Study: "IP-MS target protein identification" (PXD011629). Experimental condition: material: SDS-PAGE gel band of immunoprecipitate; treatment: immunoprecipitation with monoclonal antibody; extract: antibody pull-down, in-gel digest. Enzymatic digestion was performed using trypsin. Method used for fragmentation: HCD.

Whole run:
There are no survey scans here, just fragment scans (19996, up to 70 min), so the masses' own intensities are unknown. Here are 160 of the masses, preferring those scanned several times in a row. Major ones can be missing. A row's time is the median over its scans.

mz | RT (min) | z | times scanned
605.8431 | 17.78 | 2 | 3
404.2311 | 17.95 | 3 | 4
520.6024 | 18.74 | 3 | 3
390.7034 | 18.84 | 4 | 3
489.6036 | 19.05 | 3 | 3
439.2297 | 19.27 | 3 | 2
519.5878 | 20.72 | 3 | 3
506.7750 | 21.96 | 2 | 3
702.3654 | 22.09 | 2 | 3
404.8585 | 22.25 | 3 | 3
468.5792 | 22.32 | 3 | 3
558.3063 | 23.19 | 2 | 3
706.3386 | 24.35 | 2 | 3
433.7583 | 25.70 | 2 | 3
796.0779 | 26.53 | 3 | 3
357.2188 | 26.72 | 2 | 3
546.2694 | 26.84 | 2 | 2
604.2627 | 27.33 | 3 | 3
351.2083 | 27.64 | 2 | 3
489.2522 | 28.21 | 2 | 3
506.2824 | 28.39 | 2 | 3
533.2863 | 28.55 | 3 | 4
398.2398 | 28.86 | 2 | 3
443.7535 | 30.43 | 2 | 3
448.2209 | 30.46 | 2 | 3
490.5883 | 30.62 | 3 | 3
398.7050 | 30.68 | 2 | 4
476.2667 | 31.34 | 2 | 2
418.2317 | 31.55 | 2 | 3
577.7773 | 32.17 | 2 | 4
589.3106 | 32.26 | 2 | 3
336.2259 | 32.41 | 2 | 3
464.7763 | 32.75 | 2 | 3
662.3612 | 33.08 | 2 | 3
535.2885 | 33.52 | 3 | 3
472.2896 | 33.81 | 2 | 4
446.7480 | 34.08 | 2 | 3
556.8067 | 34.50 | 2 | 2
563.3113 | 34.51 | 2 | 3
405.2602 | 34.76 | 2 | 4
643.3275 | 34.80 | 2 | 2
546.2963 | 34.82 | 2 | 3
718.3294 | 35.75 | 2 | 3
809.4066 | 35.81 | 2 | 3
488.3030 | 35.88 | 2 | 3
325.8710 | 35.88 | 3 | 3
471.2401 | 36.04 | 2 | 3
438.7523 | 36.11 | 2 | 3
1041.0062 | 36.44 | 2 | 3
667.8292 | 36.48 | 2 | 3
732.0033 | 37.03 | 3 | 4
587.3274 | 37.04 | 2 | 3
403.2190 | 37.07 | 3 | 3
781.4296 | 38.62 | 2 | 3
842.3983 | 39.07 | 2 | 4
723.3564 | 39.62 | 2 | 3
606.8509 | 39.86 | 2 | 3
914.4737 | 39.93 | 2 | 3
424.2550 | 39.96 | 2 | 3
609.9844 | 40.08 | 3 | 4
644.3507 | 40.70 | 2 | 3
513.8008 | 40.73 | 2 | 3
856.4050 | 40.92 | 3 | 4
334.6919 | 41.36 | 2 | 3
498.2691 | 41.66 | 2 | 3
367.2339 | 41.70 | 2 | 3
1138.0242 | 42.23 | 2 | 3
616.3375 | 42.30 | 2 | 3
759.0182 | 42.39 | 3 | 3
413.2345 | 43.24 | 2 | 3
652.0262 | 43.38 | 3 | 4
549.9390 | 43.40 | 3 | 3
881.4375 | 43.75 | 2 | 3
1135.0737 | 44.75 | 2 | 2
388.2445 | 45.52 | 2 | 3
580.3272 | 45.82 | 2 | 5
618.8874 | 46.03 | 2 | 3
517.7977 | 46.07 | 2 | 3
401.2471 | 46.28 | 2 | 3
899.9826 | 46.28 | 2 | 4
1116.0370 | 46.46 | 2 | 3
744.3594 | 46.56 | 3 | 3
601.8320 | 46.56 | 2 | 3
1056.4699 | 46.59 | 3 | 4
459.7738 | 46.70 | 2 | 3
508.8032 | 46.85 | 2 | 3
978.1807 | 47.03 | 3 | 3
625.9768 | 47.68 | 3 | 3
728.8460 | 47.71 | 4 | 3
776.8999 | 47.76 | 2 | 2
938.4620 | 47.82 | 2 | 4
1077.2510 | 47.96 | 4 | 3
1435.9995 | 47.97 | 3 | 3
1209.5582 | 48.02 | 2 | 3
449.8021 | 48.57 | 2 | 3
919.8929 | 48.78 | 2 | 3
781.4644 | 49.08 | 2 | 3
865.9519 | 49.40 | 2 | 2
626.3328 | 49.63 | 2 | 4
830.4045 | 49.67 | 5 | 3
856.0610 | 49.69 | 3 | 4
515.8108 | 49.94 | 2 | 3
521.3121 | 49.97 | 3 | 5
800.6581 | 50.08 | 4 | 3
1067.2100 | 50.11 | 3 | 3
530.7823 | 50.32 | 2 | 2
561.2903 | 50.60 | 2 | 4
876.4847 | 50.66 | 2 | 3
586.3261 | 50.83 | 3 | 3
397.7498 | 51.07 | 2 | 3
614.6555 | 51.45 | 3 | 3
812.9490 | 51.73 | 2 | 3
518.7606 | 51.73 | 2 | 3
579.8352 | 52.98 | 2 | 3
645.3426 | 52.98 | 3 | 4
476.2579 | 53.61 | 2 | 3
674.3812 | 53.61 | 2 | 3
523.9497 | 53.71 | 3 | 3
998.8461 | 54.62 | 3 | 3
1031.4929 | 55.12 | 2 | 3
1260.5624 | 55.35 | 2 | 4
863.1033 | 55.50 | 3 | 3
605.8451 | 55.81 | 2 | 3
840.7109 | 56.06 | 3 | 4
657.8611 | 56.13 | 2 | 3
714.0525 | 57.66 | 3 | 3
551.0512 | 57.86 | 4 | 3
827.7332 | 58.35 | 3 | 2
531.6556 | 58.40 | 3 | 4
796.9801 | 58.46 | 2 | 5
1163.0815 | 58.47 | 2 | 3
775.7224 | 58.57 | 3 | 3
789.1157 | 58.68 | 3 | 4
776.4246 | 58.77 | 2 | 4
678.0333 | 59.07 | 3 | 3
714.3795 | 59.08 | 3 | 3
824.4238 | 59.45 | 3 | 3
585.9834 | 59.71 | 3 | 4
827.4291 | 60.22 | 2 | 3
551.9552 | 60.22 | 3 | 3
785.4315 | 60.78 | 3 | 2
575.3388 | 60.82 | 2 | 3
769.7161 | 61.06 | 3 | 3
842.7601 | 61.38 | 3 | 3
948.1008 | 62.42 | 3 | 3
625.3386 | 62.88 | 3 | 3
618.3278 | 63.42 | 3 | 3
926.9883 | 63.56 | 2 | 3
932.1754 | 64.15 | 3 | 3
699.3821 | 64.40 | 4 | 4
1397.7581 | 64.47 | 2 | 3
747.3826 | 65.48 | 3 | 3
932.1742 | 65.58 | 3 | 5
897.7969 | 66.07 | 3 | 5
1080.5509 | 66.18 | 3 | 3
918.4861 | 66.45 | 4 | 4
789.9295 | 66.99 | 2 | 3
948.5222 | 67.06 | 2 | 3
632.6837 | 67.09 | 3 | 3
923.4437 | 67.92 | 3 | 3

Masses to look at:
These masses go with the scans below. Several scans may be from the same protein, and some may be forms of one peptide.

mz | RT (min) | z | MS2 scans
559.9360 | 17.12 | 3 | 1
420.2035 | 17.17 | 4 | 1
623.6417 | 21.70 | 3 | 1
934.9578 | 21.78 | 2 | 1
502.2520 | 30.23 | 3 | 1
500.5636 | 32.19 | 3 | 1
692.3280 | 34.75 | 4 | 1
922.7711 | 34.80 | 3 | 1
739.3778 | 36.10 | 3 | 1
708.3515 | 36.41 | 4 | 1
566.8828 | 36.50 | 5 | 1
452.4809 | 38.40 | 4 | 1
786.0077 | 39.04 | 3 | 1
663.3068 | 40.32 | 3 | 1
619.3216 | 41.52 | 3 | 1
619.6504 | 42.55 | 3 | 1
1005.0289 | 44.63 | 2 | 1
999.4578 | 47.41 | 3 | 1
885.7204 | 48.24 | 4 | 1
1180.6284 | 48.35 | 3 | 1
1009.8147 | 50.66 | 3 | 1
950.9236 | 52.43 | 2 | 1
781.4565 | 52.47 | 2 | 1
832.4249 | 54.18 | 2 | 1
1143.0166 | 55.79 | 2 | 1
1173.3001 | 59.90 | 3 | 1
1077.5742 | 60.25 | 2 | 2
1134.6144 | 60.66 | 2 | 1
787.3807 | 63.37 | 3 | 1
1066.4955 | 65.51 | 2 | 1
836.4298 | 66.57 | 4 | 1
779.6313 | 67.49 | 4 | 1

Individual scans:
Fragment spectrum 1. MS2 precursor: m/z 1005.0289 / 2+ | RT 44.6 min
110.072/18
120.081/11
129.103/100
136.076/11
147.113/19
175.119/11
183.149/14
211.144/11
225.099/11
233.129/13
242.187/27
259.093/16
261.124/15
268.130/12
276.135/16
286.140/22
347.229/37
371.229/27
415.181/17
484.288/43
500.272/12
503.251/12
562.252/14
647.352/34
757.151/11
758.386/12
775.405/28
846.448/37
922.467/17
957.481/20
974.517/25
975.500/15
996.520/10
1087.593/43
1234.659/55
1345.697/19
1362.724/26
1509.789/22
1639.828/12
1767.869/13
Matched peaks: 147.113 y1, 347.229 y3, 484.288 y4, 846.448 y7, 974.517 y8, 1087.593 y9, 1509.789 y12, 1767.869 y14, 242.187 b2, 371.229 b3, 500.272 b4, 775.405 b6, 922.467 b7, 1234.659 b10, 129.103 y1-H2O, 957.481 y8-NH3, 996.520 precursor-NH3^2, 225.099 internal-HS, 259.093 internal-EE, 276.135 internal-FQ, 110.072 Imm-H, 120.081 Imm-F, 136.076 Imm-Y
Candidate peptides:
1. IKEEFQFLQAQYHSLK	0.99
Protein: Transducin-like enhancer protein 1 (TLE1, Q04724, Homo sapiens) (or a close relative)

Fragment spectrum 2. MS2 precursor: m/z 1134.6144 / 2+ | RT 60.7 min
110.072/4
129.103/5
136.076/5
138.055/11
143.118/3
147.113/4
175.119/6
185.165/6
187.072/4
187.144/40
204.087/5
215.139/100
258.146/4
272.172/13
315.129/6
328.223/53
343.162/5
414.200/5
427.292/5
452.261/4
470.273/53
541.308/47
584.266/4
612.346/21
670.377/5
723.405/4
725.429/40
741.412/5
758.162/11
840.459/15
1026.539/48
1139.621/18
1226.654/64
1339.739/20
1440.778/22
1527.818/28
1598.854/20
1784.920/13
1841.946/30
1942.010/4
Matched peaks: 175.119 y1, 272.172 y2, 470.273 y4, 541.308 y5, 612.346 y6, 725.429 y7, 840.459 y8, 1026.539 y9, 1139.621 y10, 1226.654 y11, 1339.739 y12, 1440.778 y13, 1527.818 y14, 1598.854 y15, 1784.920 y17, 1841.946 y18, 215.139 b2, 328.223 b3, 427.292 b4, 670.377 b7, 741.412 b8, 452.261 y4-H2O, 723.405 b8-H2O, 187.144 a2, 187.072 internal-GE, 315.129 internal-GGEA, 343.162 internal-VGGE
Candidate peptides:
1. TLIVGGEASTLSIWDLAAPTPR	0.99
Protein: Transducin-like enhancer protein 1 (TLE1, Q04724, Homo sapiens) (or a close relative)

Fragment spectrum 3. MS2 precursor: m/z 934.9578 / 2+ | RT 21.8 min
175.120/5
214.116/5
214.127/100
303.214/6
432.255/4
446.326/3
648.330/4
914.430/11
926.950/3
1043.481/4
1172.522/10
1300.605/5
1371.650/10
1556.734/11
Matched peaks: 175.120 y1, 303.214 y2, 432.255 y3, 648.330 y5, 914.430 y7, 1043.481 y8, 1172.522 y9, 1300.605 y10, 1371.650 y11, 1556.734 y13, 214.116 b3
Candidate peptides:
1. GGVVNAAKEEHETDEKR	0.99
Protein: U2 snRNP-associated SURP motif-containing protein (U2SURP, O15042, Homo sapiens)

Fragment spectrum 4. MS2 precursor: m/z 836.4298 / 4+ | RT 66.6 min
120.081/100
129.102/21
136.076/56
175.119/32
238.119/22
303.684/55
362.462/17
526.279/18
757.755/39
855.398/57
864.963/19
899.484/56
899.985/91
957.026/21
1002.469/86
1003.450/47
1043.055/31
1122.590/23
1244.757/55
Matched peaks: 175.119 y1, 899.484 y15^2, 1043.055 y18^2, 526.279 b5, 855.398 b8, 1002.469 b9, 120.081 Imm-F, 136.076 Imm-Y, 899.985 y15^2 iso1
Candidate peptides:
1. GAFIHVDDFPSASSLASYLLFLDRNPAVYR selected as M+1	0.60
2. something else	0.40
Protein: Alpha-(1,3)-fucosyltransferase 4 (FUT4, P22083, Homo sapiens), if the peptide is right

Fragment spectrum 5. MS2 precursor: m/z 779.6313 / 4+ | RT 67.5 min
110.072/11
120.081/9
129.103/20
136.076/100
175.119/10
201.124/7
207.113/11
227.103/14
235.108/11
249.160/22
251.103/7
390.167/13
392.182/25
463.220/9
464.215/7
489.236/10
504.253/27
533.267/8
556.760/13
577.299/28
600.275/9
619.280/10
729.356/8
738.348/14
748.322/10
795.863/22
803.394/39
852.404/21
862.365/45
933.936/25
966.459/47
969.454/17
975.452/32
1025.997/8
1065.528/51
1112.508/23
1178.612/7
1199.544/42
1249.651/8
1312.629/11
Matched peaks: 175.119 y1, 504.253 y4, 619.280 y5, 748.322 y6, 862.365 y7, 975.452 y8, 1112.508 y9, 556.760 y9^2, 1199.544 y10, 600.275 y10^2, 1312.629 y11, 738.348 y12^2, 795.863 y13^2, 852.404 y14^2, 933.936 y15^2, 969.454 y16^2, 1025.997 y17^2, 464.215 b4, 577.299 b5, 803.394 b7, 966.459 b8, 1065.528 b9, 533.267 b9^2, 1178.612 b10, 1249.651 b11, 201.124 internal-LS, 207.113 internal-AY-CO, 227.103 internal-PE, 235.108 internal-AY, 390.167 internal-PEY, 392.182 internal-EYV, 463.220 internal-AYID, 489.236 internal-PEYV, 110.072 Imm-H, 136.076 Imm-Y
Candidate peptides:
1. KYGDIPEYVLAYIDYLSHLNEDNNTR	0.99
Protein: Cleavage stimulation factor subunit 3 (CSTF3, Q12996, Homo sapiens)

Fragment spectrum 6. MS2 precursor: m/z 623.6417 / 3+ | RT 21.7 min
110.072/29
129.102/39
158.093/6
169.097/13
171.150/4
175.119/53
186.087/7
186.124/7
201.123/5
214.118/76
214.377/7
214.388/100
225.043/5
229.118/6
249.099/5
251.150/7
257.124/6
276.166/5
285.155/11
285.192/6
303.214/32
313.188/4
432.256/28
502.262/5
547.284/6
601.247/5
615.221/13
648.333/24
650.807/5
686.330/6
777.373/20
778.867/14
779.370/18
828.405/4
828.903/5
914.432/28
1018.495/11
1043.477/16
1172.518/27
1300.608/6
The same neutral mass as scan 3, in a different charge state and at about the same time. Shared peaks include scan 3's y1, y2, y3, y5, y7, y8, y9 and y10.
Matched peaks: 175.119 y1, 303.214 y2, 432.256 y3, 547.284 y4, 648.333 y5, 777.373 y6, 914.432 y7, 1043.477 y8, 1172.518 y9, 1300.608 y10, 650.807 y10^2, 686.330 y11^2, 778.867 y13^2, 828.405 y14^2, 214.118 b3, 313.188 b4, 158.093 y1-NH3, 186.124 a3, 285.192 a4, 186.087 internal-NA, 257.124 internal-NAA, 285.155 internal-VNA, 110.072 Imm-H, 779.370 y13^2 iso1, 828.903 y14^2 iso1
Candidate peptides:
1. GGVVNAAKEEHETDEKR	0.99
Protein: U2 snRNP-associated SURP motif-containing protein (U2SURP, O15042, Homo sapiens)

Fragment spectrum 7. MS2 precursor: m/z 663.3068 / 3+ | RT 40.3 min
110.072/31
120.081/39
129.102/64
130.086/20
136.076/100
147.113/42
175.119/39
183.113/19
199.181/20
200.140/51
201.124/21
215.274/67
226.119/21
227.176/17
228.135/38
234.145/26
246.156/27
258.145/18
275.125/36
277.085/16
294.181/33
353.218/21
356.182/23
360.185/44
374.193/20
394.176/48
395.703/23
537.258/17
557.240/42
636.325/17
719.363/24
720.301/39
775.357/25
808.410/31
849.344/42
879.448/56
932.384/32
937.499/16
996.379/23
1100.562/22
Matched peaks: 147.113 y1, 234.145 y2, 394.176 y3, 557.240 y4, 720.301 y5, 849.344 y6, 996.379 y7, 275.125 b2, 374.193 b3, 537.258 b4, 636.325 b5, 808.410 b7, 879.448 b8, 129.102 y1-H2O, 130.086 y1-NH3, 932.384 y7-CH4SO, 356.182 b3-H2O, 719.363 b6-H2O, 360.185 b6-H2O^2, 395.703 b7-H2O^2, 183.113 internal-VT-H2O, 201.124 internal-VT, 277.085 internal-M[Oxidation]E, 110.072 Imm-H, 136.076 Imm-Y
Candidate peptides:
1. HHVYVTAALM[Oxidation]EYYC[Carbamidomethyl]SK	0.99
Protein: Cleavage stimulation factor subunit 3 (CSTF3, Q12996, Homo sapiens)

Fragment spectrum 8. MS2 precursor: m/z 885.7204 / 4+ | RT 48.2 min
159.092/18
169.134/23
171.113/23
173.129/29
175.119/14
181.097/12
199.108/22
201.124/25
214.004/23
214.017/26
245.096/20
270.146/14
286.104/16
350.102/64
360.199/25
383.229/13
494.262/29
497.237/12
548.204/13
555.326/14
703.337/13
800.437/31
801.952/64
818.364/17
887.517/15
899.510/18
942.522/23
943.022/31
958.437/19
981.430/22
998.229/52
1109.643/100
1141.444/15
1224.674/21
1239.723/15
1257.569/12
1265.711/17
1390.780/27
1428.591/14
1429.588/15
Matched peaks: 175.119 y1, 800.437 y8, 899.510 y9, 1109.643 y11, 555.326 y11^2, 1224.674 y12, 801.952 y16^2, 1239.723 y25^2, 998.229 y31^3, 350.102 b3, 548.204 b5, 1390.780 y14-H2O, 286.104 b3-CH4SO, 171.113 internal-GL, 181.097 internal-PT-H2O, 199.108 internal-PT, 245.096 internal-M[Oxidation]P, 270.146 internal-ATP, 494.262 internal-PPAID
Candidate peptides:
1. SDM[Oxidation]PTPGTSATPGLRPGLGKPPAIDPLVNQAAAGLR	0.90
Protein: Transducin-like enhancer protein 1 (TLE1, Q04724, Homo sapiens)

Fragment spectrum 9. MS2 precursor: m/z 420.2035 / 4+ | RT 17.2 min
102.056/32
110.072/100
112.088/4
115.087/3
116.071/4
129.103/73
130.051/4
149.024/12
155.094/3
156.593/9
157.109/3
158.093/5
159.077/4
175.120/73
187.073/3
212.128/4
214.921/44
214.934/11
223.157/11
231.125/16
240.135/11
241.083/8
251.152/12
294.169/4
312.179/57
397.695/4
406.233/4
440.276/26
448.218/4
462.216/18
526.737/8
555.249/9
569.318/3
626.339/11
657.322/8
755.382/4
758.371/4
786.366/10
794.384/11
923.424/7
Matched peaks: 175.120 y1, 312.179 y2, 156.593 y2^2, 440.276 y3, 569.318 y4, 626.339 y5, 755.382 y6, 251.152 b2, 794.384 b6, 397.695 b6^2, 923.424 b7, 462.216 b7^2, 526.737 b8^2, 555.249 b9^2, 157.109 y1-H2O, 158.093 y1-NH3, 294.169 y2-H2O, 212.128 y3-NH3^2, 223.157 a2, 159.077 internal-EG-CO, 187.073 internal-EG, 102.056 Imm-E, 110.072 Imm-H, 112.088 Imm-R-NH3
Candidate peptides:
1. HLREEEEEGEKHR	0.99
Protein: Coiled-coil domain-containing protein 12 (CCDC12, Q8WUD4, Homo sapiens)

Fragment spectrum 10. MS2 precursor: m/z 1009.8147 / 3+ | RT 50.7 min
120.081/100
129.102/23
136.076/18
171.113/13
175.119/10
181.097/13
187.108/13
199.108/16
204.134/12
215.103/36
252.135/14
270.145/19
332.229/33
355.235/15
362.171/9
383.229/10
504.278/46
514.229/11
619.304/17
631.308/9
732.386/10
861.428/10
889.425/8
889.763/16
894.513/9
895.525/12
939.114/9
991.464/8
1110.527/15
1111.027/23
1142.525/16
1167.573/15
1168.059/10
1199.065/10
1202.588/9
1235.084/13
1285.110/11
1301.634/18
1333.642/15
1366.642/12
Matched peaks: 204.134 y2, 332.229 y3, 504.278 y5, 619.304 y6, 732.386 y7, 861.428 y8, 1366.642 y13, 1142.525 y21^2, 1199.065 y22^2, 1285.110 y24^2, 1333.642 y25^2, 889.425 y25^3, 215.103 b2, 362.171 b3, 631.308 b6, 129.102 y1-H2O, 1110.527 y21-CH4SO^2, 1301.634 y25-CH4SO^2, 187.108 a2, 171.113 internal-IG, 181.097 internal-PT-H2O, 199.108 internal-PT, 252.135 internal-PTA-H2O, 270.145 internal-PTA, 383.229 internal-PTAI, 120.081 Imm-F, 889.763 y25^3 iso1, 1111.027 y21-CH4SO^2 iso1
Candidate peptides:
1. VDFPTAIGM[Oxidation]VVERDDGSTLM[Oxidation]EIDGDKGK	0.90
Protein: Actin-like protein 6A (ACTL6A, O96019, Homo sapiens)

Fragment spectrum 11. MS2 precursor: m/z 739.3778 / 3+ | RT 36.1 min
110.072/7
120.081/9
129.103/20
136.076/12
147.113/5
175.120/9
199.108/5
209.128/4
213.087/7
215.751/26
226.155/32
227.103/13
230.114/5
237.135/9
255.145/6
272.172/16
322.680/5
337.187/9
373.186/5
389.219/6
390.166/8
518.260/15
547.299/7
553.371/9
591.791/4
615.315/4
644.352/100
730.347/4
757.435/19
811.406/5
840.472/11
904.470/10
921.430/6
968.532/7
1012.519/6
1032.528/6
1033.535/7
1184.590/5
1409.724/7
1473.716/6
Matched peaks: 175.120 y1, 272.172 y2, 547.299 y4, 644.352 y5, 322.680 y5^2, 757.435 y6, 904.470 y7, 1032.528 y8, 1473.716 y12, 226.155 b2, 518.260 b4, 615.315 b5, 1184.590 b10, 730.347 b12^2, 255.145 y2-NH3, 840.472 y7-CH4SO, 968.532 y8-CH4SO, 1409.724 y12-CH4SO, 209.128 b2-NH3, 337.187 b3-H2O, 199.108 internal-PE-CO, 213.087 internal-PD, 227.103 internal-PE, 230.114 internal-TQ, 373.186 internal-PFQ, 389.219 internal-YPK, 390.166 internal-PEY, 120.081 Imm-F, 136.076 Imm-Y, 1033.535 y8 iso1
Candidate peptides:
1. KPEYPKPDTQQM[Oxidation]IPFQPR	0.99
Protein: Cleavage stimulation factor subunit 3 (CSTF3, Q12996, Homo sapiens)

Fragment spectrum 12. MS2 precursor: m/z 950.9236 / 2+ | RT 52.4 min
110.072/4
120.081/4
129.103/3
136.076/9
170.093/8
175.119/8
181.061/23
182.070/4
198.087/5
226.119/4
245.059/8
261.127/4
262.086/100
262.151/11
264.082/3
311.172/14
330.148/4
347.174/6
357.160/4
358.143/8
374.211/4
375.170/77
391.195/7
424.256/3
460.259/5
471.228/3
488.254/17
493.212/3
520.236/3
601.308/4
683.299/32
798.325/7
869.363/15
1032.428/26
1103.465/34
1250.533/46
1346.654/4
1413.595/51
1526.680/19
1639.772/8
Matched peaks: 175.119 y1, 262.151 y2, 391.195 y3, 520.236 y4, 683.299 y5, 798.325 y6, 869.363 y7, 1032.428 y8, 1103.465 y9, 1250.533 y10, 1413.595 y11, 1526.680 y12, 1639.772 y13, 262.086 b2, 375.170 b3, 488.254 b4, 198.087 b2-CH4SO, 245.059 b2-NH3, 311.172 b3-CH4SO, 357.160 b3-H2O, 358.143 b3-NH3, 424.256 b4-CH4SO, 471.228 b4-NH3, 347.174 a3, 460.259 a4, 261.127 internal-M[Oxidation]L, 374.211 internal-M[Oxidation]LL, 120.081 Imm-F, 136.076 Imm-Y
Candidate peptides:
1. NM[Oxidation]LLYFAYADYEESR	0.98
Protein: Cleavage stimulation factor subunit 3 (CSTF3, Q12996, Homo sapiens)

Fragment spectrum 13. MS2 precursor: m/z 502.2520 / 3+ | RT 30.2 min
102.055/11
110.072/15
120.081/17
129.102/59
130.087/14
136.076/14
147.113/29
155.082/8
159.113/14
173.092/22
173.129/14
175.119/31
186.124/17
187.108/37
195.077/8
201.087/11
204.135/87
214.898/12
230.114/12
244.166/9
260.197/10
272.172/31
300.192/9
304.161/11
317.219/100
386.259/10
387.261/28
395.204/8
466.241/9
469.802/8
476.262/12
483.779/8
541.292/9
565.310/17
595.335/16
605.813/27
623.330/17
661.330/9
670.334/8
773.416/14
Matched peaks: 147.113 y1, 204.135 y2, 476.262 b4, 623.330 b5, 129.102 y1-H2O, 130.087 y1-NH3, 186.124 y2-H2O, 187.108 y2-NH3, 595.335 a5, 102.055 Imm-E, 120.081 Imm-F, 136.076 Imm-Y
Candidate peptides:
1. RFTAFKEEYEGK	0.90
Protein: Cleavage stimulation factor subunit 3 (CSTF3, Q12996, Homo sapiens)

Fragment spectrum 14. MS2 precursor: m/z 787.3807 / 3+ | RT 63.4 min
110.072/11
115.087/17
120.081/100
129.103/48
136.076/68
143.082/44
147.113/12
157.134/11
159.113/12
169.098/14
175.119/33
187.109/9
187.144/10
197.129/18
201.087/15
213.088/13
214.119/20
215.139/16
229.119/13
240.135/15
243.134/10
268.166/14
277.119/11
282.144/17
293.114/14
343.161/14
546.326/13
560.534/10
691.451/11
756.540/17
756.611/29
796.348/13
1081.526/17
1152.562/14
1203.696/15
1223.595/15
Matched peaks: 147.113 y1, 546.326 y5, 1081.526 y10, 1152.562 y11, 1223.595 y12, 143.082 b2, 214.119 b3, 343.161 b4, 129.103 y1-H2O, 115.087 a2, 201.087 internal-AE, 215.139 internal-EI-CO, 243.134 internal-EI, 277.119 internal-EF, 293.114 internal-YE, 120.081 Imm-F, 136.076 Imm-Y
Candidate peptides:
1. AAAEIYEEFLAAFEGSDGN[Deamidated]KVK	0.85
2. something else	0.15
Protein: U2 snRNP-associated SURP motif-containing protein (U2SURP, O15042, Homo sapiens)

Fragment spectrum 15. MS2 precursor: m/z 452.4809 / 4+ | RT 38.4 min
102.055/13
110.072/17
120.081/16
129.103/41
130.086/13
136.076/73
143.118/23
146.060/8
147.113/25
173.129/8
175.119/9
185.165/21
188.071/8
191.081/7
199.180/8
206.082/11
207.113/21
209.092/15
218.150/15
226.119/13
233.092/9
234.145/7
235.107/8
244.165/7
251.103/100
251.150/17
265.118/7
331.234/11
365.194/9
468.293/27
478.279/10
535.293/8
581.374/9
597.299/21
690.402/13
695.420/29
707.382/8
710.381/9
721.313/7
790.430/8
Matched peaks: 147.113 y1, 218.150 y2, 331.234 y3, 468.293 y4, 581.374 y5, 695.420 y6, 129.103 y1-H2O, 130.086 y1-NH3, 251.103 a2, 251.150 internal-IH, 365.194 internal-NIH, 478.279 internal-INIH, 102.055 Imm-E, 110.072 Imm-H, 136.076 Imm-Y
Candidate peptides:
1. DYNKYEEGINIHLAK	0.90
Protein: Cleavage stimulation factor subunit 3 (CSTF3, Q12996, Homo sapiens)

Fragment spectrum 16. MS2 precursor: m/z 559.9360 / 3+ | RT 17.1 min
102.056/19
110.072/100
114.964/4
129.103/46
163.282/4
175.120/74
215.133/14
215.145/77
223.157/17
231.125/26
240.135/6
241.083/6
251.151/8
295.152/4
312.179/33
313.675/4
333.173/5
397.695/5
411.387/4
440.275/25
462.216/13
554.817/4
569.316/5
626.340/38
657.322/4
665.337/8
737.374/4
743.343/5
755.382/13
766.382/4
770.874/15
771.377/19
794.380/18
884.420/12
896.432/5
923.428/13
Same neutral mass as scan 9, in a different charge state and at about the same time. Shared peaks include scan 9's b7, b7^2, y1, y2, y3, y4, y5 and y6.
Matched peaks: 175.120 y1, 312.179 y2, 440.275 y3, 569.316 y4, 626.340 y5, 313.675 y5^2, 755.382 y6, 884.420 y7, 770.874 y12^2, 251.151 b2, 665.337 b5, 333.173 b5^2, 794.380 b6, 397.695 b6^2, 923.428 b7, 462.216 b7^2, 295.152 y2-NH3, 737.374 y6-H2O, 743.343 b12-H2O^2, 223.157 a2, 766.382 a6, 102.056 Imm-E, 110.072 Imm-H, 771.377 y12^2 iso1
Candidate peptides:
1. HLREEEEEGEKHR	0.99
Protein: Coiled-coil domain-containing protein 12 (CCDC12, Q8WUD4, Homo sapiens)

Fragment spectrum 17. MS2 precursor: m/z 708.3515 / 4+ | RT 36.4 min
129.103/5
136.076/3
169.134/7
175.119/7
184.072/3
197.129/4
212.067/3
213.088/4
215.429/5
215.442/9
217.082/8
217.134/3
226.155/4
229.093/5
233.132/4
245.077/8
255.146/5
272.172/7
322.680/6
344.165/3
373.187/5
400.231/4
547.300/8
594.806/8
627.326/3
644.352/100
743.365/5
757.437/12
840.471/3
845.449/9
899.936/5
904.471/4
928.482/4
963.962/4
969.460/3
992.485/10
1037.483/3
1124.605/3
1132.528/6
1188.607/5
Against scan 11, this peptide measures about 614.27 Da heavier. Recurring here: that scan's y1, y2, y4, y5, y5^2, y6 and y7. Shifted by that mass, divided by the ion's charge: scan 11's b4 to 1132.528 (b9 here), b12^2 to 1037.483 (b17^2 here).
Matched peaks: 175.119 y1, 272.172 y2, 400.231 y3, 547.300 y4, 644.352 y5, 322.680 y5^2, 757.437 y6, 904.471 y7, 245.077 b2, 743.365 b6, 969.460 b8, 1132.528 b9, 899.936 b15^2, 963.962 b16^2, 1037.483 b17^2, 255.146 y2-NH3, 627.326 y5-NH3, 840.471 y7-CH4SO, 217.082 a2, 213.088 internal-PD, 226.155 internal-KP, 373.187 internal-PFQ, 136.076 Imm-Y
Candidate peptides:
1. DEVDRKPEYPKPDTQQM[Oxidation]IPFQPR	0.99
Protein: Cleavage stimulation factor subunit 3 (CSTF3, Q12996, Homo sapiens)

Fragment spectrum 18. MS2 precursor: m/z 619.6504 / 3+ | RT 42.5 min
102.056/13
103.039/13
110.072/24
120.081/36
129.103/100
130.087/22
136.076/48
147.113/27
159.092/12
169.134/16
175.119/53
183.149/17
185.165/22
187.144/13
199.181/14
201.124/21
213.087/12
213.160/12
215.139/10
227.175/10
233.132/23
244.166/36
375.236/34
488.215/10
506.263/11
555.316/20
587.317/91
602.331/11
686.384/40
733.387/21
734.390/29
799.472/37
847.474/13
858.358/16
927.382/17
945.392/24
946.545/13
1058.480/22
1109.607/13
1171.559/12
Matched peaks: 175.119 y1, 375.236 y3, 587.317 y5, 686.384 y6, 799.472 y7, 858.358 b8, 945.392 b9, 1058.480 b10, 1171.559 b11, 927.382 b9-H2O, 102.056 Imm-E
Candidate peptides:
1. DREPGTSN[Deamidated]SLLVPDSLR	0.85
2. something else	0.15
Protein: Transducin-like enhancer protein 1 (TLE1, Q04724, Homo sapiens)

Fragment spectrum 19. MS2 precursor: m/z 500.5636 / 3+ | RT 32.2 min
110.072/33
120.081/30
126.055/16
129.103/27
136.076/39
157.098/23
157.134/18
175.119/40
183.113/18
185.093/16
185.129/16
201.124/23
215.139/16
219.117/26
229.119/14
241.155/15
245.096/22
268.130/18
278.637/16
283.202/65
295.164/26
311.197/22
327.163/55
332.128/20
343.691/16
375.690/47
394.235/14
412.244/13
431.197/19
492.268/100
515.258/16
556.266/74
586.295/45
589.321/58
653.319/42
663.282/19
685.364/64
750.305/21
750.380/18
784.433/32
Matched peaks: 175.119 y1, 556.266 y4, 278.637 y4^2, 653.319 y5, 327.163 y5^2, 375.690 y6^2, 185.093 b2, 332.128 b3, 431.197 b4, 663.282 b12^2, 492.268 y4-CH4SO, 589.321 y5-CH4SO, 295.164 y5-CH4SO^2, 343.691 y6-CH4SO^2, 268.130 b3-CH4SO, 157.098 a2, 110.072 Imm-H, 120.081 Imm-F
Candidate peptides:
1. SPM[Oxidation]VGFDPPPHM[Oxidation]R	0.99
Protein: Transducin-like enhancer protein 1 (TLE1, Q04724, Homo sapiens)

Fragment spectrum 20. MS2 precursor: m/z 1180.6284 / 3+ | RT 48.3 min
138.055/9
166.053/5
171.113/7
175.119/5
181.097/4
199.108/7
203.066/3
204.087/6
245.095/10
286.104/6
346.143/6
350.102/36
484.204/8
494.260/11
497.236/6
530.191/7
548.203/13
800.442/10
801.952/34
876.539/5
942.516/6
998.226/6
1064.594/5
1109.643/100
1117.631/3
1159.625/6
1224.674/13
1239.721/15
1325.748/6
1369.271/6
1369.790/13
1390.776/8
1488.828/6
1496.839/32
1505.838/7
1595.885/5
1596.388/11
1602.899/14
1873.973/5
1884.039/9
Same neutral mass as scan 8, in a different charge state and at about the same time. The peaks in common include scan 8's b3, b5, y1, y8, y11, y12, y16^2 and y25^2.
Matched peaks: 175.119 y1, 800.442 y8, 1109.643 y11, 1224.674 y12, 1505.838 y15, 1602.899 y16, 801.952 y16^2, 1239.721 y25^2, 1369.271 y28^2, 1496.839 y31^2, 1595.885 y33^2, 203.066 b2, 350.102 b3, 548.203 b5, 1390.776 y14-H2O, 1488.828 y15-NH3, 286.104 b3-CH4SO, 484.204 b5-CH4SO, 530.191 b5-H2O, 1873.973 b20-CH4SO, 171.113 internal-GL, 181.097 internal-PT-H2O, 199.108 internal-PT, 245.095 internal-M[Oxidation]P, 346.143 internal-M[Oxidation]PT, 494.260 internal-PPAID, 1596.388 y33^2 iso1
Candidate peptides:
1. SDM[Oxidation]PTPGTSATPGLRPGLGKPPAIDPLVNQAAAGLR	0.90
Protein: Transducin-like enhancer protein 1 (TLE1, Q04724, Homo sapiens)

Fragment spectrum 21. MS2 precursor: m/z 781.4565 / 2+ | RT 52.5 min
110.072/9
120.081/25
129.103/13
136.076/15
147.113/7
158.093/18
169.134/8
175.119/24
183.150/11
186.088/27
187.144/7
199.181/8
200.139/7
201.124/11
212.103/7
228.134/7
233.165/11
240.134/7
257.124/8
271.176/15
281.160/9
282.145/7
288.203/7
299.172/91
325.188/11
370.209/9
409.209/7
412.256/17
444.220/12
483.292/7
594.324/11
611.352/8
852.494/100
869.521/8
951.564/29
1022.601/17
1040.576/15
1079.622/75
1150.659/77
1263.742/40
Matched peaks: 175.119 y1, 444.220 y4, 852.494 y8, 951.564 y9, 1022.601 y10, 1079.622 y11, 1150.659 y12, 1263.742 y13, 186.088 b2, 299.172 b3, 412.256 b4, 483.292 b5, 611.352 b7, 281.160 b3-H2O, 282.145 b3-NH3, 594.324 b7-NH3, 158.093 a2, 271.176 a3, 228.134 internal-GAV, 325.188 internal-GAVP
Candidate peptides:
1. NALLAGAVPVVLGPDR	0.99
Protein: Alpha-(1,3)-fucosyltransferase 4 (FUT4, P22083, Homo sapiens)

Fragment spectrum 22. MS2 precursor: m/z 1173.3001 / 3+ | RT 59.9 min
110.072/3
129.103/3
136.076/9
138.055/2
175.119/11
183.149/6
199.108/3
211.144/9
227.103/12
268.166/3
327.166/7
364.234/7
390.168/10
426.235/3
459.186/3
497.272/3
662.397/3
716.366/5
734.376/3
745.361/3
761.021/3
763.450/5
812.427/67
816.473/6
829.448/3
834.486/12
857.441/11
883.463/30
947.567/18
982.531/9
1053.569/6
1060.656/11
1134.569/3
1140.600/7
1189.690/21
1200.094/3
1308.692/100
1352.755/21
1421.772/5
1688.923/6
Matched peaks: no ion series assigned
Candidate peptides: unassigned

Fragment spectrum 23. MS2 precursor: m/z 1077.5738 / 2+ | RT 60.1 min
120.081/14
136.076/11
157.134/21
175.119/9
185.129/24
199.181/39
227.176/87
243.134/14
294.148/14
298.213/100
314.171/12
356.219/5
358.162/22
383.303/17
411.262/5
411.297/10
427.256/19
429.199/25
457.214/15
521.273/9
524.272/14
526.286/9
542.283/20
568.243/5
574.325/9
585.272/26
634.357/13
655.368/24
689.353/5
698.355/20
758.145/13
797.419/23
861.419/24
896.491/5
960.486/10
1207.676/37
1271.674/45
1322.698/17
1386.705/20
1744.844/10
Matched peaks: 294.148 y2, 457.214 y3, 585.272 y4, 698.355 y5, 861.419 y6, 960.486 y7, 1271.674 y10, 1386.705 y11, 227.176 b2, 298.213 b3, 411.297 b4, 655.368 b6, 521.273 y4-CH4SO, 568.243 y4-NH3, 634.357 y5-CH4SO, 797.419 y6-CH4SO, 896.491 y7-CH4SO, 1207.676 y10-CH4SO, 1322.698 y11-CH4SO, 199.181 a2, 383.303 a4, 157.134 internal-LA-CO, 185.129 internal-LA, 243.134 internal-IE, 314.171 internal-AIE, 358.162 internal-IED, 411.262 internal-PTLV, 427.256 internal-LAIE, 429.199 internal-AIED, 574.325 internal-PTLVY, 136.076 Imm-Y
Candidate peptides:
1. LLAIEDIDPTLVYIQYM[Oxidation]K	0.99
Protein: Cleavage stimulation factor subunit 3 (CSTF3, Q12996, Homo sapiens)

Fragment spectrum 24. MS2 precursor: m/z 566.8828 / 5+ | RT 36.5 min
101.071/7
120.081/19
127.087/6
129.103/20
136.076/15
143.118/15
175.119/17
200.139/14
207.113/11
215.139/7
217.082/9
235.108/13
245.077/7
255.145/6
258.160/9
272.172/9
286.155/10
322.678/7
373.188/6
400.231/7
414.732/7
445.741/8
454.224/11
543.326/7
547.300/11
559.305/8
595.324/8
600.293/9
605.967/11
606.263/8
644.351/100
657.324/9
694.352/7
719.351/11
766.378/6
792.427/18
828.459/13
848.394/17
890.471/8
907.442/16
The same neutral mass as scan 17, at another charge and at about the same time. Shared peaks include that scan's b2, y1, y2, y3, y4, y5 and y5^2.
Matched peaks: 175.119 y1, 272.172 y2, 400.231 y3, 547.300 y4, 644.351 y5, 322.678 y5^2, 245.077 b2, 600.293 b15^3, 255.145 y2-NH3, 719.351 b12-NH3^2, 217.082 a2, 373.188 internal-PFQ, 101.071 Imm-Q, 120.081 Imm-F, 136.076 Imm-Y
Candidate peptides:
1. DEVDRKPEYPKPDTQQM[Oxidation]IPFQPR	0.90
Protein: Cleavage stimulation factor subunit 3 (CSTF3, Q12996, Homo sapiens)

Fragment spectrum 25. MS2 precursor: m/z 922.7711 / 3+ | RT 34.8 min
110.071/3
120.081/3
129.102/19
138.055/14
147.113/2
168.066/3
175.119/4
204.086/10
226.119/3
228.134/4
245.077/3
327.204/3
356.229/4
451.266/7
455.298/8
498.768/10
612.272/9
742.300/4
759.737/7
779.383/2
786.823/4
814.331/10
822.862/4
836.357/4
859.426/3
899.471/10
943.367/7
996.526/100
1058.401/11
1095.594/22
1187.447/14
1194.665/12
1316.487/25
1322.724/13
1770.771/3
Matched peaks: 175.119 y1, 451.266 y3, 899.471 y7, 996.526 y8, 498.768 y8^2, 1095.594 y9, 1194.665 y10, 1322.724 y12, 612.272 b5, 814.331 b7, 943.367 b8, 1058.401 b9, 1187.447 b10, 1316.487 b11, 786.823 b14^2, 836.357 b15^2, 1770.771 b16, 742.300 b13-H2O^2, 228.134 internal-GAV, 245.077 internal-ED, 327.204 internal-GAVV, 356.229 internal-KGAV, 110.071 Imm-H
Candidate peptides:
1. RPNEDSDEDEEKGAVVPPVHDIYR	0.99
Protein: Cleavage stimulation factor subunit 3 (CSTF3, Q12996, Homo sapiens)

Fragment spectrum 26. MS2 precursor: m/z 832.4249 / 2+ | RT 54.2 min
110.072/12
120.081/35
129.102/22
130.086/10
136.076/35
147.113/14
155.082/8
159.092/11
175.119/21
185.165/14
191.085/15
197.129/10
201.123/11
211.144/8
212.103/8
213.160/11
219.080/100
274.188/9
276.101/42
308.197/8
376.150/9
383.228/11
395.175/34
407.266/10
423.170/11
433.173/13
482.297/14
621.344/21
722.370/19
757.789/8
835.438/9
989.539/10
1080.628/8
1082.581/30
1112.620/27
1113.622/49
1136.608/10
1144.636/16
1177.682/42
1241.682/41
Matched peaks: 147.113 y1, 1144.636 y10, 1241.682 y11, 621.344 y11^2, 219.080 b2, 276.101 b3, 423.170 b4, 129.102 y1-H2O, 130.086 y1-NH3, 1080.628 y10-CH4SO, 1177.682 y11-CH4SO, 155.082 b2-CH4SO, 212.103 b3-CH4SO, 191.085 a2, 395.175 a4, 308.197 internal-PPL, 407.266 internal-PPLV, 120.081 Imm-F
Candidate peptides:
1. M[Oxidation]AGFPPLVAEDIM[Oxidation]LK	0.90
Protein: Nitric oxide-associated protein 1 (NOA1, Q8NC60, Homo sapiens)

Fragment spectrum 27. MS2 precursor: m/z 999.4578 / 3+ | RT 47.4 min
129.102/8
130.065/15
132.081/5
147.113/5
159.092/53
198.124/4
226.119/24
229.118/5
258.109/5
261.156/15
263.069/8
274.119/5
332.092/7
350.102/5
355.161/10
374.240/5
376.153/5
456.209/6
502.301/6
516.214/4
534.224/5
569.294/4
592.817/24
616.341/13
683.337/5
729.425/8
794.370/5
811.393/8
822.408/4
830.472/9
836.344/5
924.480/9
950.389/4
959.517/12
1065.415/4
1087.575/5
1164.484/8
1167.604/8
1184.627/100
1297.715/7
Matched peaks: 147.113 y1, 261.156 y2, 374.240 y3, 502.301 y4, 616.341 y5, 729.425 y6, 830.472 y7, 959.517 y8, 1087.575 y9, 1184.627 y10, 592.817 y10^2, 1297.715 y11, 229.118 b2, 376.153 b3, 534.224 b5, 836.344 b8, 950.389 b9, 1065.415 b10, 1164.484 b11, 129.102 y1-H2O, 1167.604 y10-NH3, 516.214 b5-H2O, 198.124 internal-PQ-CO, 226.119 internal-PQ, 258.109 internal-QE, 263.069 internal-DM[Oxidation], 274.119 internal-SW, 332.092 internal-DM[Oxidation]S-H2O, 350.102 internal-DM[Oxidation]S, 355.161 internal-PQE, 456.209 internal-PQET, 569.294 internal-PQETL, 683.337 internal-PQETLN, 159.092 Imm-W
Candidate peptides:
1. VEM[Oxidation]GTSSQNDVDM[Oxidation]SWIPQETLNQINK	0.99
Protein: Translocon-associated protein subunit alpha (SSR1, P43307, Homo sapiens)

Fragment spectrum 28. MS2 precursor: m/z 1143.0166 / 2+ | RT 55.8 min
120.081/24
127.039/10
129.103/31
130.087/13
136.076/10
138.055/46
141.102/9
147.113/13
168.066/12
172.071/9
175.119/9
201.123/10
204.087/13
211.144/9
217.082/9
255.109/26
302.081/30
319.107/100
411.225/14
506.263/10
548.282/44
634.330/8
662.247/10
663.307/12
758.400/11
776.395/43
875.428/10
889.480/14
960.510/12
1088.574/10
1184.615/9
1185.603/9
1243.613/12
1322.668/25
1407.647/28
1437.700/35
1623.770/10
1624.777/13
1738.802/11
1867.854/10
Matched peaks: 147.113 y1, 411.225 y3, 548.282 y4, 663.307 y5, 776.395 y6, 889.480 y7, 960.510 y8, 1088.574 y9, 1322.668 y11, 1437.700 y12, 1623.770 y13, 1738.802 y14, 1867.854 y15, 172.071 b2, 319.107 b3, 662.247 b6, 129.103 y1-H2O, 130.087 y1-NH3, 255.109 b3-CH4SO, 302.081 b3-NH3, 120.081 Imm-F, 136.076 Imm-Y, 1624.777 y13 iso1
Candidate peptides:
1. NGM[Oxidation]VEDWDSFQAILDHTYK	0.99
Protein: Actin-like protein 6A (ACTL6A, O96019, Homo sapiens)

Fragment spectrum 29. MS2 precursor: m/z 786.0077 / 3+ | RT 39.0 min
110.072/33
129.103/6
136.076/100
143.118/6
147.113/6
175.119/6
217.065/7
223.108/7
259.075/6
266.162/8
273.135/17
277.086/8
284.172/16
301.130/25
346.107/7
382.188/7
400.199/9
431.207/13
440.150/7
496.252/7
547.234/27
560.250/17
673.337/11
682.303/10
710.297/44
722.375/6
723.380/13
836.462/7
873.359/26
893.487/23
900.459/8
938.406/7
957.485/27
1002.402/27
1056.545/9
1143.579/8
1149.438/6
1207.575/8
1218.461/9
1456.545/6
Matched peaks: 147.113 y1, 284.172 y2, 431.207 y3, 560.250 y4, 673.337 y5, 900.459 y7, 957.485 y8, 1207.575 y10, 301.130 b2, 400.199 b3, 1149.438 b8, 1456.545 b11, 129.103 y1-H2O, 266.162 y2-H2O, 496.252 y4-CH4SO, 723.380 y6-CH4SO, 836.462 y7-CH4SO, 893.487 y8-CH4SO, 1056.545 y9-CH4SO, 1143.579 y10-CH4SO, 382.188 b3-H2O, 1218.461 b9-H2O, 273.135 a2, 259.075 internal-EM[Oxidation]-H2O, 277.086 internal-EM[Oxidation], 110.072 Imm-H, 136.076 Imm-Y
Candidate peptides:
1. HYVM[Dioxidation]YYEMSYGLNIEM[Oxidation]HK	0.45
2. HYVMYYEM[Dioxidation]SYGLNIEM[Oxidation]HK	0.40
3. something else	0.15
Localization is not certain.
Protein: Transducin-like enhancer protein 1 (TLE1, Q04724, Homo sapiens) (or a close relative)

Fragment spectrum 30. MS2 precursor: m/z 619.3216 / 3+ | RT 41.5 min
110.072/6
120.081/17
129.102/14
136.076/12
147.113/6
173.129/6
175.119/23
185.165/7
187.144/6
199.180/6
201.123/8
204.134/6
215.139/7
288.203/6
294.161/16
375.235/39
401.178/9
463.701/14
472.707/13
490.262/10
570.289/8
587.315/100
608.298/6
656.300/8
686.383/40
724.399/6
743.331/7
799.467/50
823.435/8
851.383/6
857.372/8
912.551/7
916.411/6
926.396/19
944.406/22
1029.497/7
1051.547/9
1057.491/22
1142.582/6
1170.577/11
Compared with scan 18, this peptide measures about 0.99 Da lighter. Recurring here: that scan's y1, y3, y5, y6 and y7. Moved by the same mass: that scan's b8 to 857.372, b9 to 944.406, b10 to 1057.491, b11 to 1170.577.
Matched peaks: 175.119 y1, 288.203 y2, 375.235 y3, 490.262 y4, 587.315 y5, 294.161 y5^2, 686.383 y6, 799.467 y7, 912.551 y8, 401.178 b3, 656.300 b6, 743.331 b7, 857.372 b8, 944.406 b9, 472.707 b9^2, 1057.491 b10, 1170.577 b11, 570.289 y5-NH3, 926.396 b9-H2O, 463.701 b9-H2O^2, 916.411 a9, 1029.497 a10, 1142.582 a11, 173.129 internal-SL-CO, 201.123 internal-SL
Candidate peptides:
1. DREPGTSNSLLVPDSLR	0.99
Protein: Transducin-like enhancer protein 1 (TLE1, Q04724, Homo sapiens)

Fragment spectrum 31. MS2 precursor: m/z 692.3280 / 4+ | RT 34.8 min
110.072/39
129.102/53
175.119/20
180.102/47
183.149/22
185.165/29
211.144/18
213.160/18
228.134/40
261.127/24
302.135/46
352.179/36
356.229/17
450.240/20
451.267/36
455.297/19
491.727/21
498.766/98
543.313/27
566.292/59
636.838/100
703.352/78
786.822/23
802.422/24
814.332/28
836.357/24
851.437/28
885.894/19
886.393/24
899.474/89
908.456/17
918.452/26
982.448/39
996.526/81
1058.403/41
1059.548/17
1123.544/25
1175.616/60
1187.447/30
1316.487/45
Same neutral mass as scan 25, in a different charge state and at about the same time. Recurring here: scan 25's b11, b14^2, b15^2, y1, y3, y7, y8 and y8^2.
Matched peaks: 175.119 y1, 451.267 y3, 566.292 y4, 703.352 y5, 352.179 y5^2, 802.422 y6, 899.474 y7, 450.240 y7^2, 996.526 y8, 498.766 y8^2, 814.332 b7, 1058.403 b9, 1187.447 b10, 1316.487 b11, 786.822 b14^2, 836.357 b15^2, 885.894 b16^2, 228.134 internal-GAV, 356.229 internal-KGAV, 110.072 Imm-H, 886.393 b16^2 iso1
Candidate peptides:
1. RPNEDSDEDEEKGAVVPPVHDIYR	0.99
Protein: Cleavage stimulation factor subunit 3 (CSTF3, Q12996, Homo sapiens)

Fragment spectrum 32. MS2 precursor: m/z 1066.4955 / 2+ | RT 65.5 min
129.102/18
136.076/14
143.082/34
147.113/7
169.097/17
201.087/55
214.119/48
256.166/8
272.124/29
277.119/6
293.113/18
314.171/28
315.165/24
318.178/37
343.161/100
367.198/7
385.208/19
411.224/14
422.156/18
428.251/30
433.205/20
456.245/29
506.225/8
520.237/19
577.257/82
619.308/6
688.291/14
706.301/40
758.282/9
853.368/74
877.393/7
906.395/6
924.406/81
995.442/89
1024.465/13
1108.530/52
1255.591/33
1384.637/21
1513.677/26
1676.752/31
Compared with scan 14, this peptide measures about 228.14 Da lighter. Recurring here: that scan's b2, b3, b4 and y1. Moved by the same mass: scan 14's y5 to 318.178 (y3 here), y10 to 853.368 (y8 here), y11 to 924.406 (y9 here), y12 to 995.442 (y10 here).
Matched peaks: 147.113 y1, 318.178 y3, 433.205 y4, 520.237 y5, 577.257 y6, 706.301 y7, 853.368 y8, 924.406 y9, 995.442 y10, 1108.530 y11, 1255.591 y12, 1384.637 y13, 1513.677 y14, 1676.752 y15, 143.082 b2, 214.119 b3, 343.161 b4, 456.245 b5, 619.308 b6, 877.393 b8, 1024.465 b9, 129.102 y1-H2O, 688.291 y7-H2O, 906.395 y9-H2O, 315.165 a4, 428.251 a5, 201.087 internal-AE, 256.166 internal-LAA, 272.124 internal-AAE, 277.119 internal-EF, 293.113 internal-YE, 314.171 internal-AEI, 385.208 internal-AAEI, 422.156 internal-YEE, 136.076 Imm-Y
Candidate peptides:
1. AAAEIYEEFLAAFEGSDGNK	0.99
Protein: U2 snRNP-associated SURP motif-containing protein (U2SURP, O15042, Homo sapiens)

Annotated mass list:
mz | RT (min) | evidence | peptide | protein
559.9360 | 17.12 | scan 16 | HLREEEEEGEKHR | CCDC12
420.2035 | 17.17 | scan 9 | HLREEEEEGEKHR | CCDC12
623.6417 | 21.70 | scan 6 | GGVVNAAKEEHETDEKR | U2SURP
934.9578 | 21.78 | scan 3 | GGVVNAAKEEHETDEKR | U2SURP
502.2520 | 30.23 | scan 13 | RFTAFKEEYEGK | CSTF3
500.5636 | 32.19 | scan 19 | SPM[Oxidation]VGFDPPPHM[Oxidation]R | TLE1
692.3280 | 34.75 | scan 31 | RPNEDSDEDEEKGAVVPPVHDIYR | CSTF3
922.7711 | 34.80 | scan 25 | RPNEDSDEDEEKGAVVPPVHDIYR | CSTF3
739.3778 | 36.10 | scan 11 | KPEYPKPDTQQM[Oxidation]IPFQPR | CSTF3
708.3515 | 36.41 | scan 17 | DEVDRKPEYPKPDTQQM[Oxidation]IPFQPR | CSTF3
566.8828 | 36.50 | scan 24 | DEVDRKPEYPKPDTQQM[Oxidation]IPFQPR | CSTF3
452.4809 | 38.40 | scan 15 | DYNKYEEGINIHLAK | CSTF3
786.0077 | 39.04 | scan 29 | HYVM[Dioxidation]YYEMSYGLNIEM[Oxidation]HK (site uncertain) | TLE1 (or a close relative)
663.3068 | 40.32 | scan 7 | HHVYVTAALM[Oxidation]EYYC[Carbamidomethyl]SK | CSTF3
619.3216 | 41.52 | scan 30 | DREPGTSNSLLVPDSLR | TLE1
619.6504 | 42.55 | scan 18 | DREPGTSN[Deamidated]SLLVPDSLR | TLE1
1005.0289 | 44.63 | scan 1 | IKEEFQFLQAQYHSLK | TLE1 (or a close relative)
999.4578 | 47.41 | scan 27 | VEM[Oxidation]GTSSQNDVDM[Oxidation]SWIPQETLNQINK | SSR1
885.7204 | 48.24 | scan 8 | SDM[Oxidation]PTPGTSATPGLRPGLGKPPAIDPLVNQAAAGLR | TLE1
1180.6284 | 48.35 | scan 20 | SDM[Oxidation]PTPGTSATPGLRPGLGKPPAIDPLVNQAAAGLR | TLE1
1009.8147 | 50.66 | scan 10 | VDFPTAIGM[Oxidation]VVERDDGSTLM[Oxidation]EIDGDKGK | ACTL6A
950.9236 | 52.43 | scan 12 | NM[Oxidation]LLYFAYADYEESR | CSTF3
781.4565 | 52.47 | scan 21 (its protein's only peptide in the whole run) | NALLAGAVPVVLGPDR | FUT4 (rests on one peptide)
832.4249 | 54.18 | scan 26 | M[Oxidation]AGFPPLVAEDIM[Oxidation]LK | NOA1
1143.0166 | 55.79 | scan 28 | NGM[Oxidation]VEDWDSFQAILDHTYK | ACTL6A
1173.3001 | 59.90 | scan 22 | unknown | -
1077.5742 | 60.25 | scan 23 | LLAIEDIDPTLVYIQYM[Oxidation]K | CSTF3
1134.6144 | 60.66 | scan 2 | TLIVGGEASTLSIWDLAAPTPR | TLE1 (or a close relative)
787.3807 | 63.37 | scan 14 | AAAEIYEEFLAAFEGSDGN[Deamidated]KVK | U2SURP
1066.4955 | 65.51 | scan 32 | AAAEIYEEFLAAFEGSDGNK | U2SURP
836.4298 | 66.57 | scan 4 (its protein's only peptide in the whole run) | GAFIHVDDFPSASSLASYLLFLDRNPAVYR selected as M+1 (uncertain) | FUT4, if the peptide is right (rests on one peptide)
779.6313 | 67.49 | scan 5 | KYGDIPEYVLAYIDYLSHLNEDNNTR | CSTF3

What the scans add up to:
- Scans 1, 2, 8, 18, 19, 20, 29 and 30: 6 peptides of Transducin-like enhancer protein 1 (TLE1, Q04724, Homo sapiens). These scans cover residues 29-44, 60-77, 193-209, 324-359, 416-428 and 544-565 of its 770 residues. 3 of the peptides could also come from a close relative.
- Scans 3, 6, 14 and 32: 3 peptides of U2 snRNP-associated SURP motif-containing protein (U2SURP, O15042, Homo sapiens). These scans cover residues 112-133 and 138-154 of its 1029 residues.
- Scans 5, 7, 11, 12, 13, 15, 17, 23, 24, 25 and 31: 9 peptides of Cleavage stimulation factor subunit 3 (CSTF3, Q12996, Homo sapiens). These scans cover residues 189-203, 339-353, 366-383, 409-424, 439-464, 508-519, 573-595 and 686-709 of its 717 residues.
- Scans 10 and 28: 2 peptides of Actin-like protein 6A (ACTL6A, O96019, Homo sapiens). These scans cover residues 35-62 and 90-108 of its 429 residues.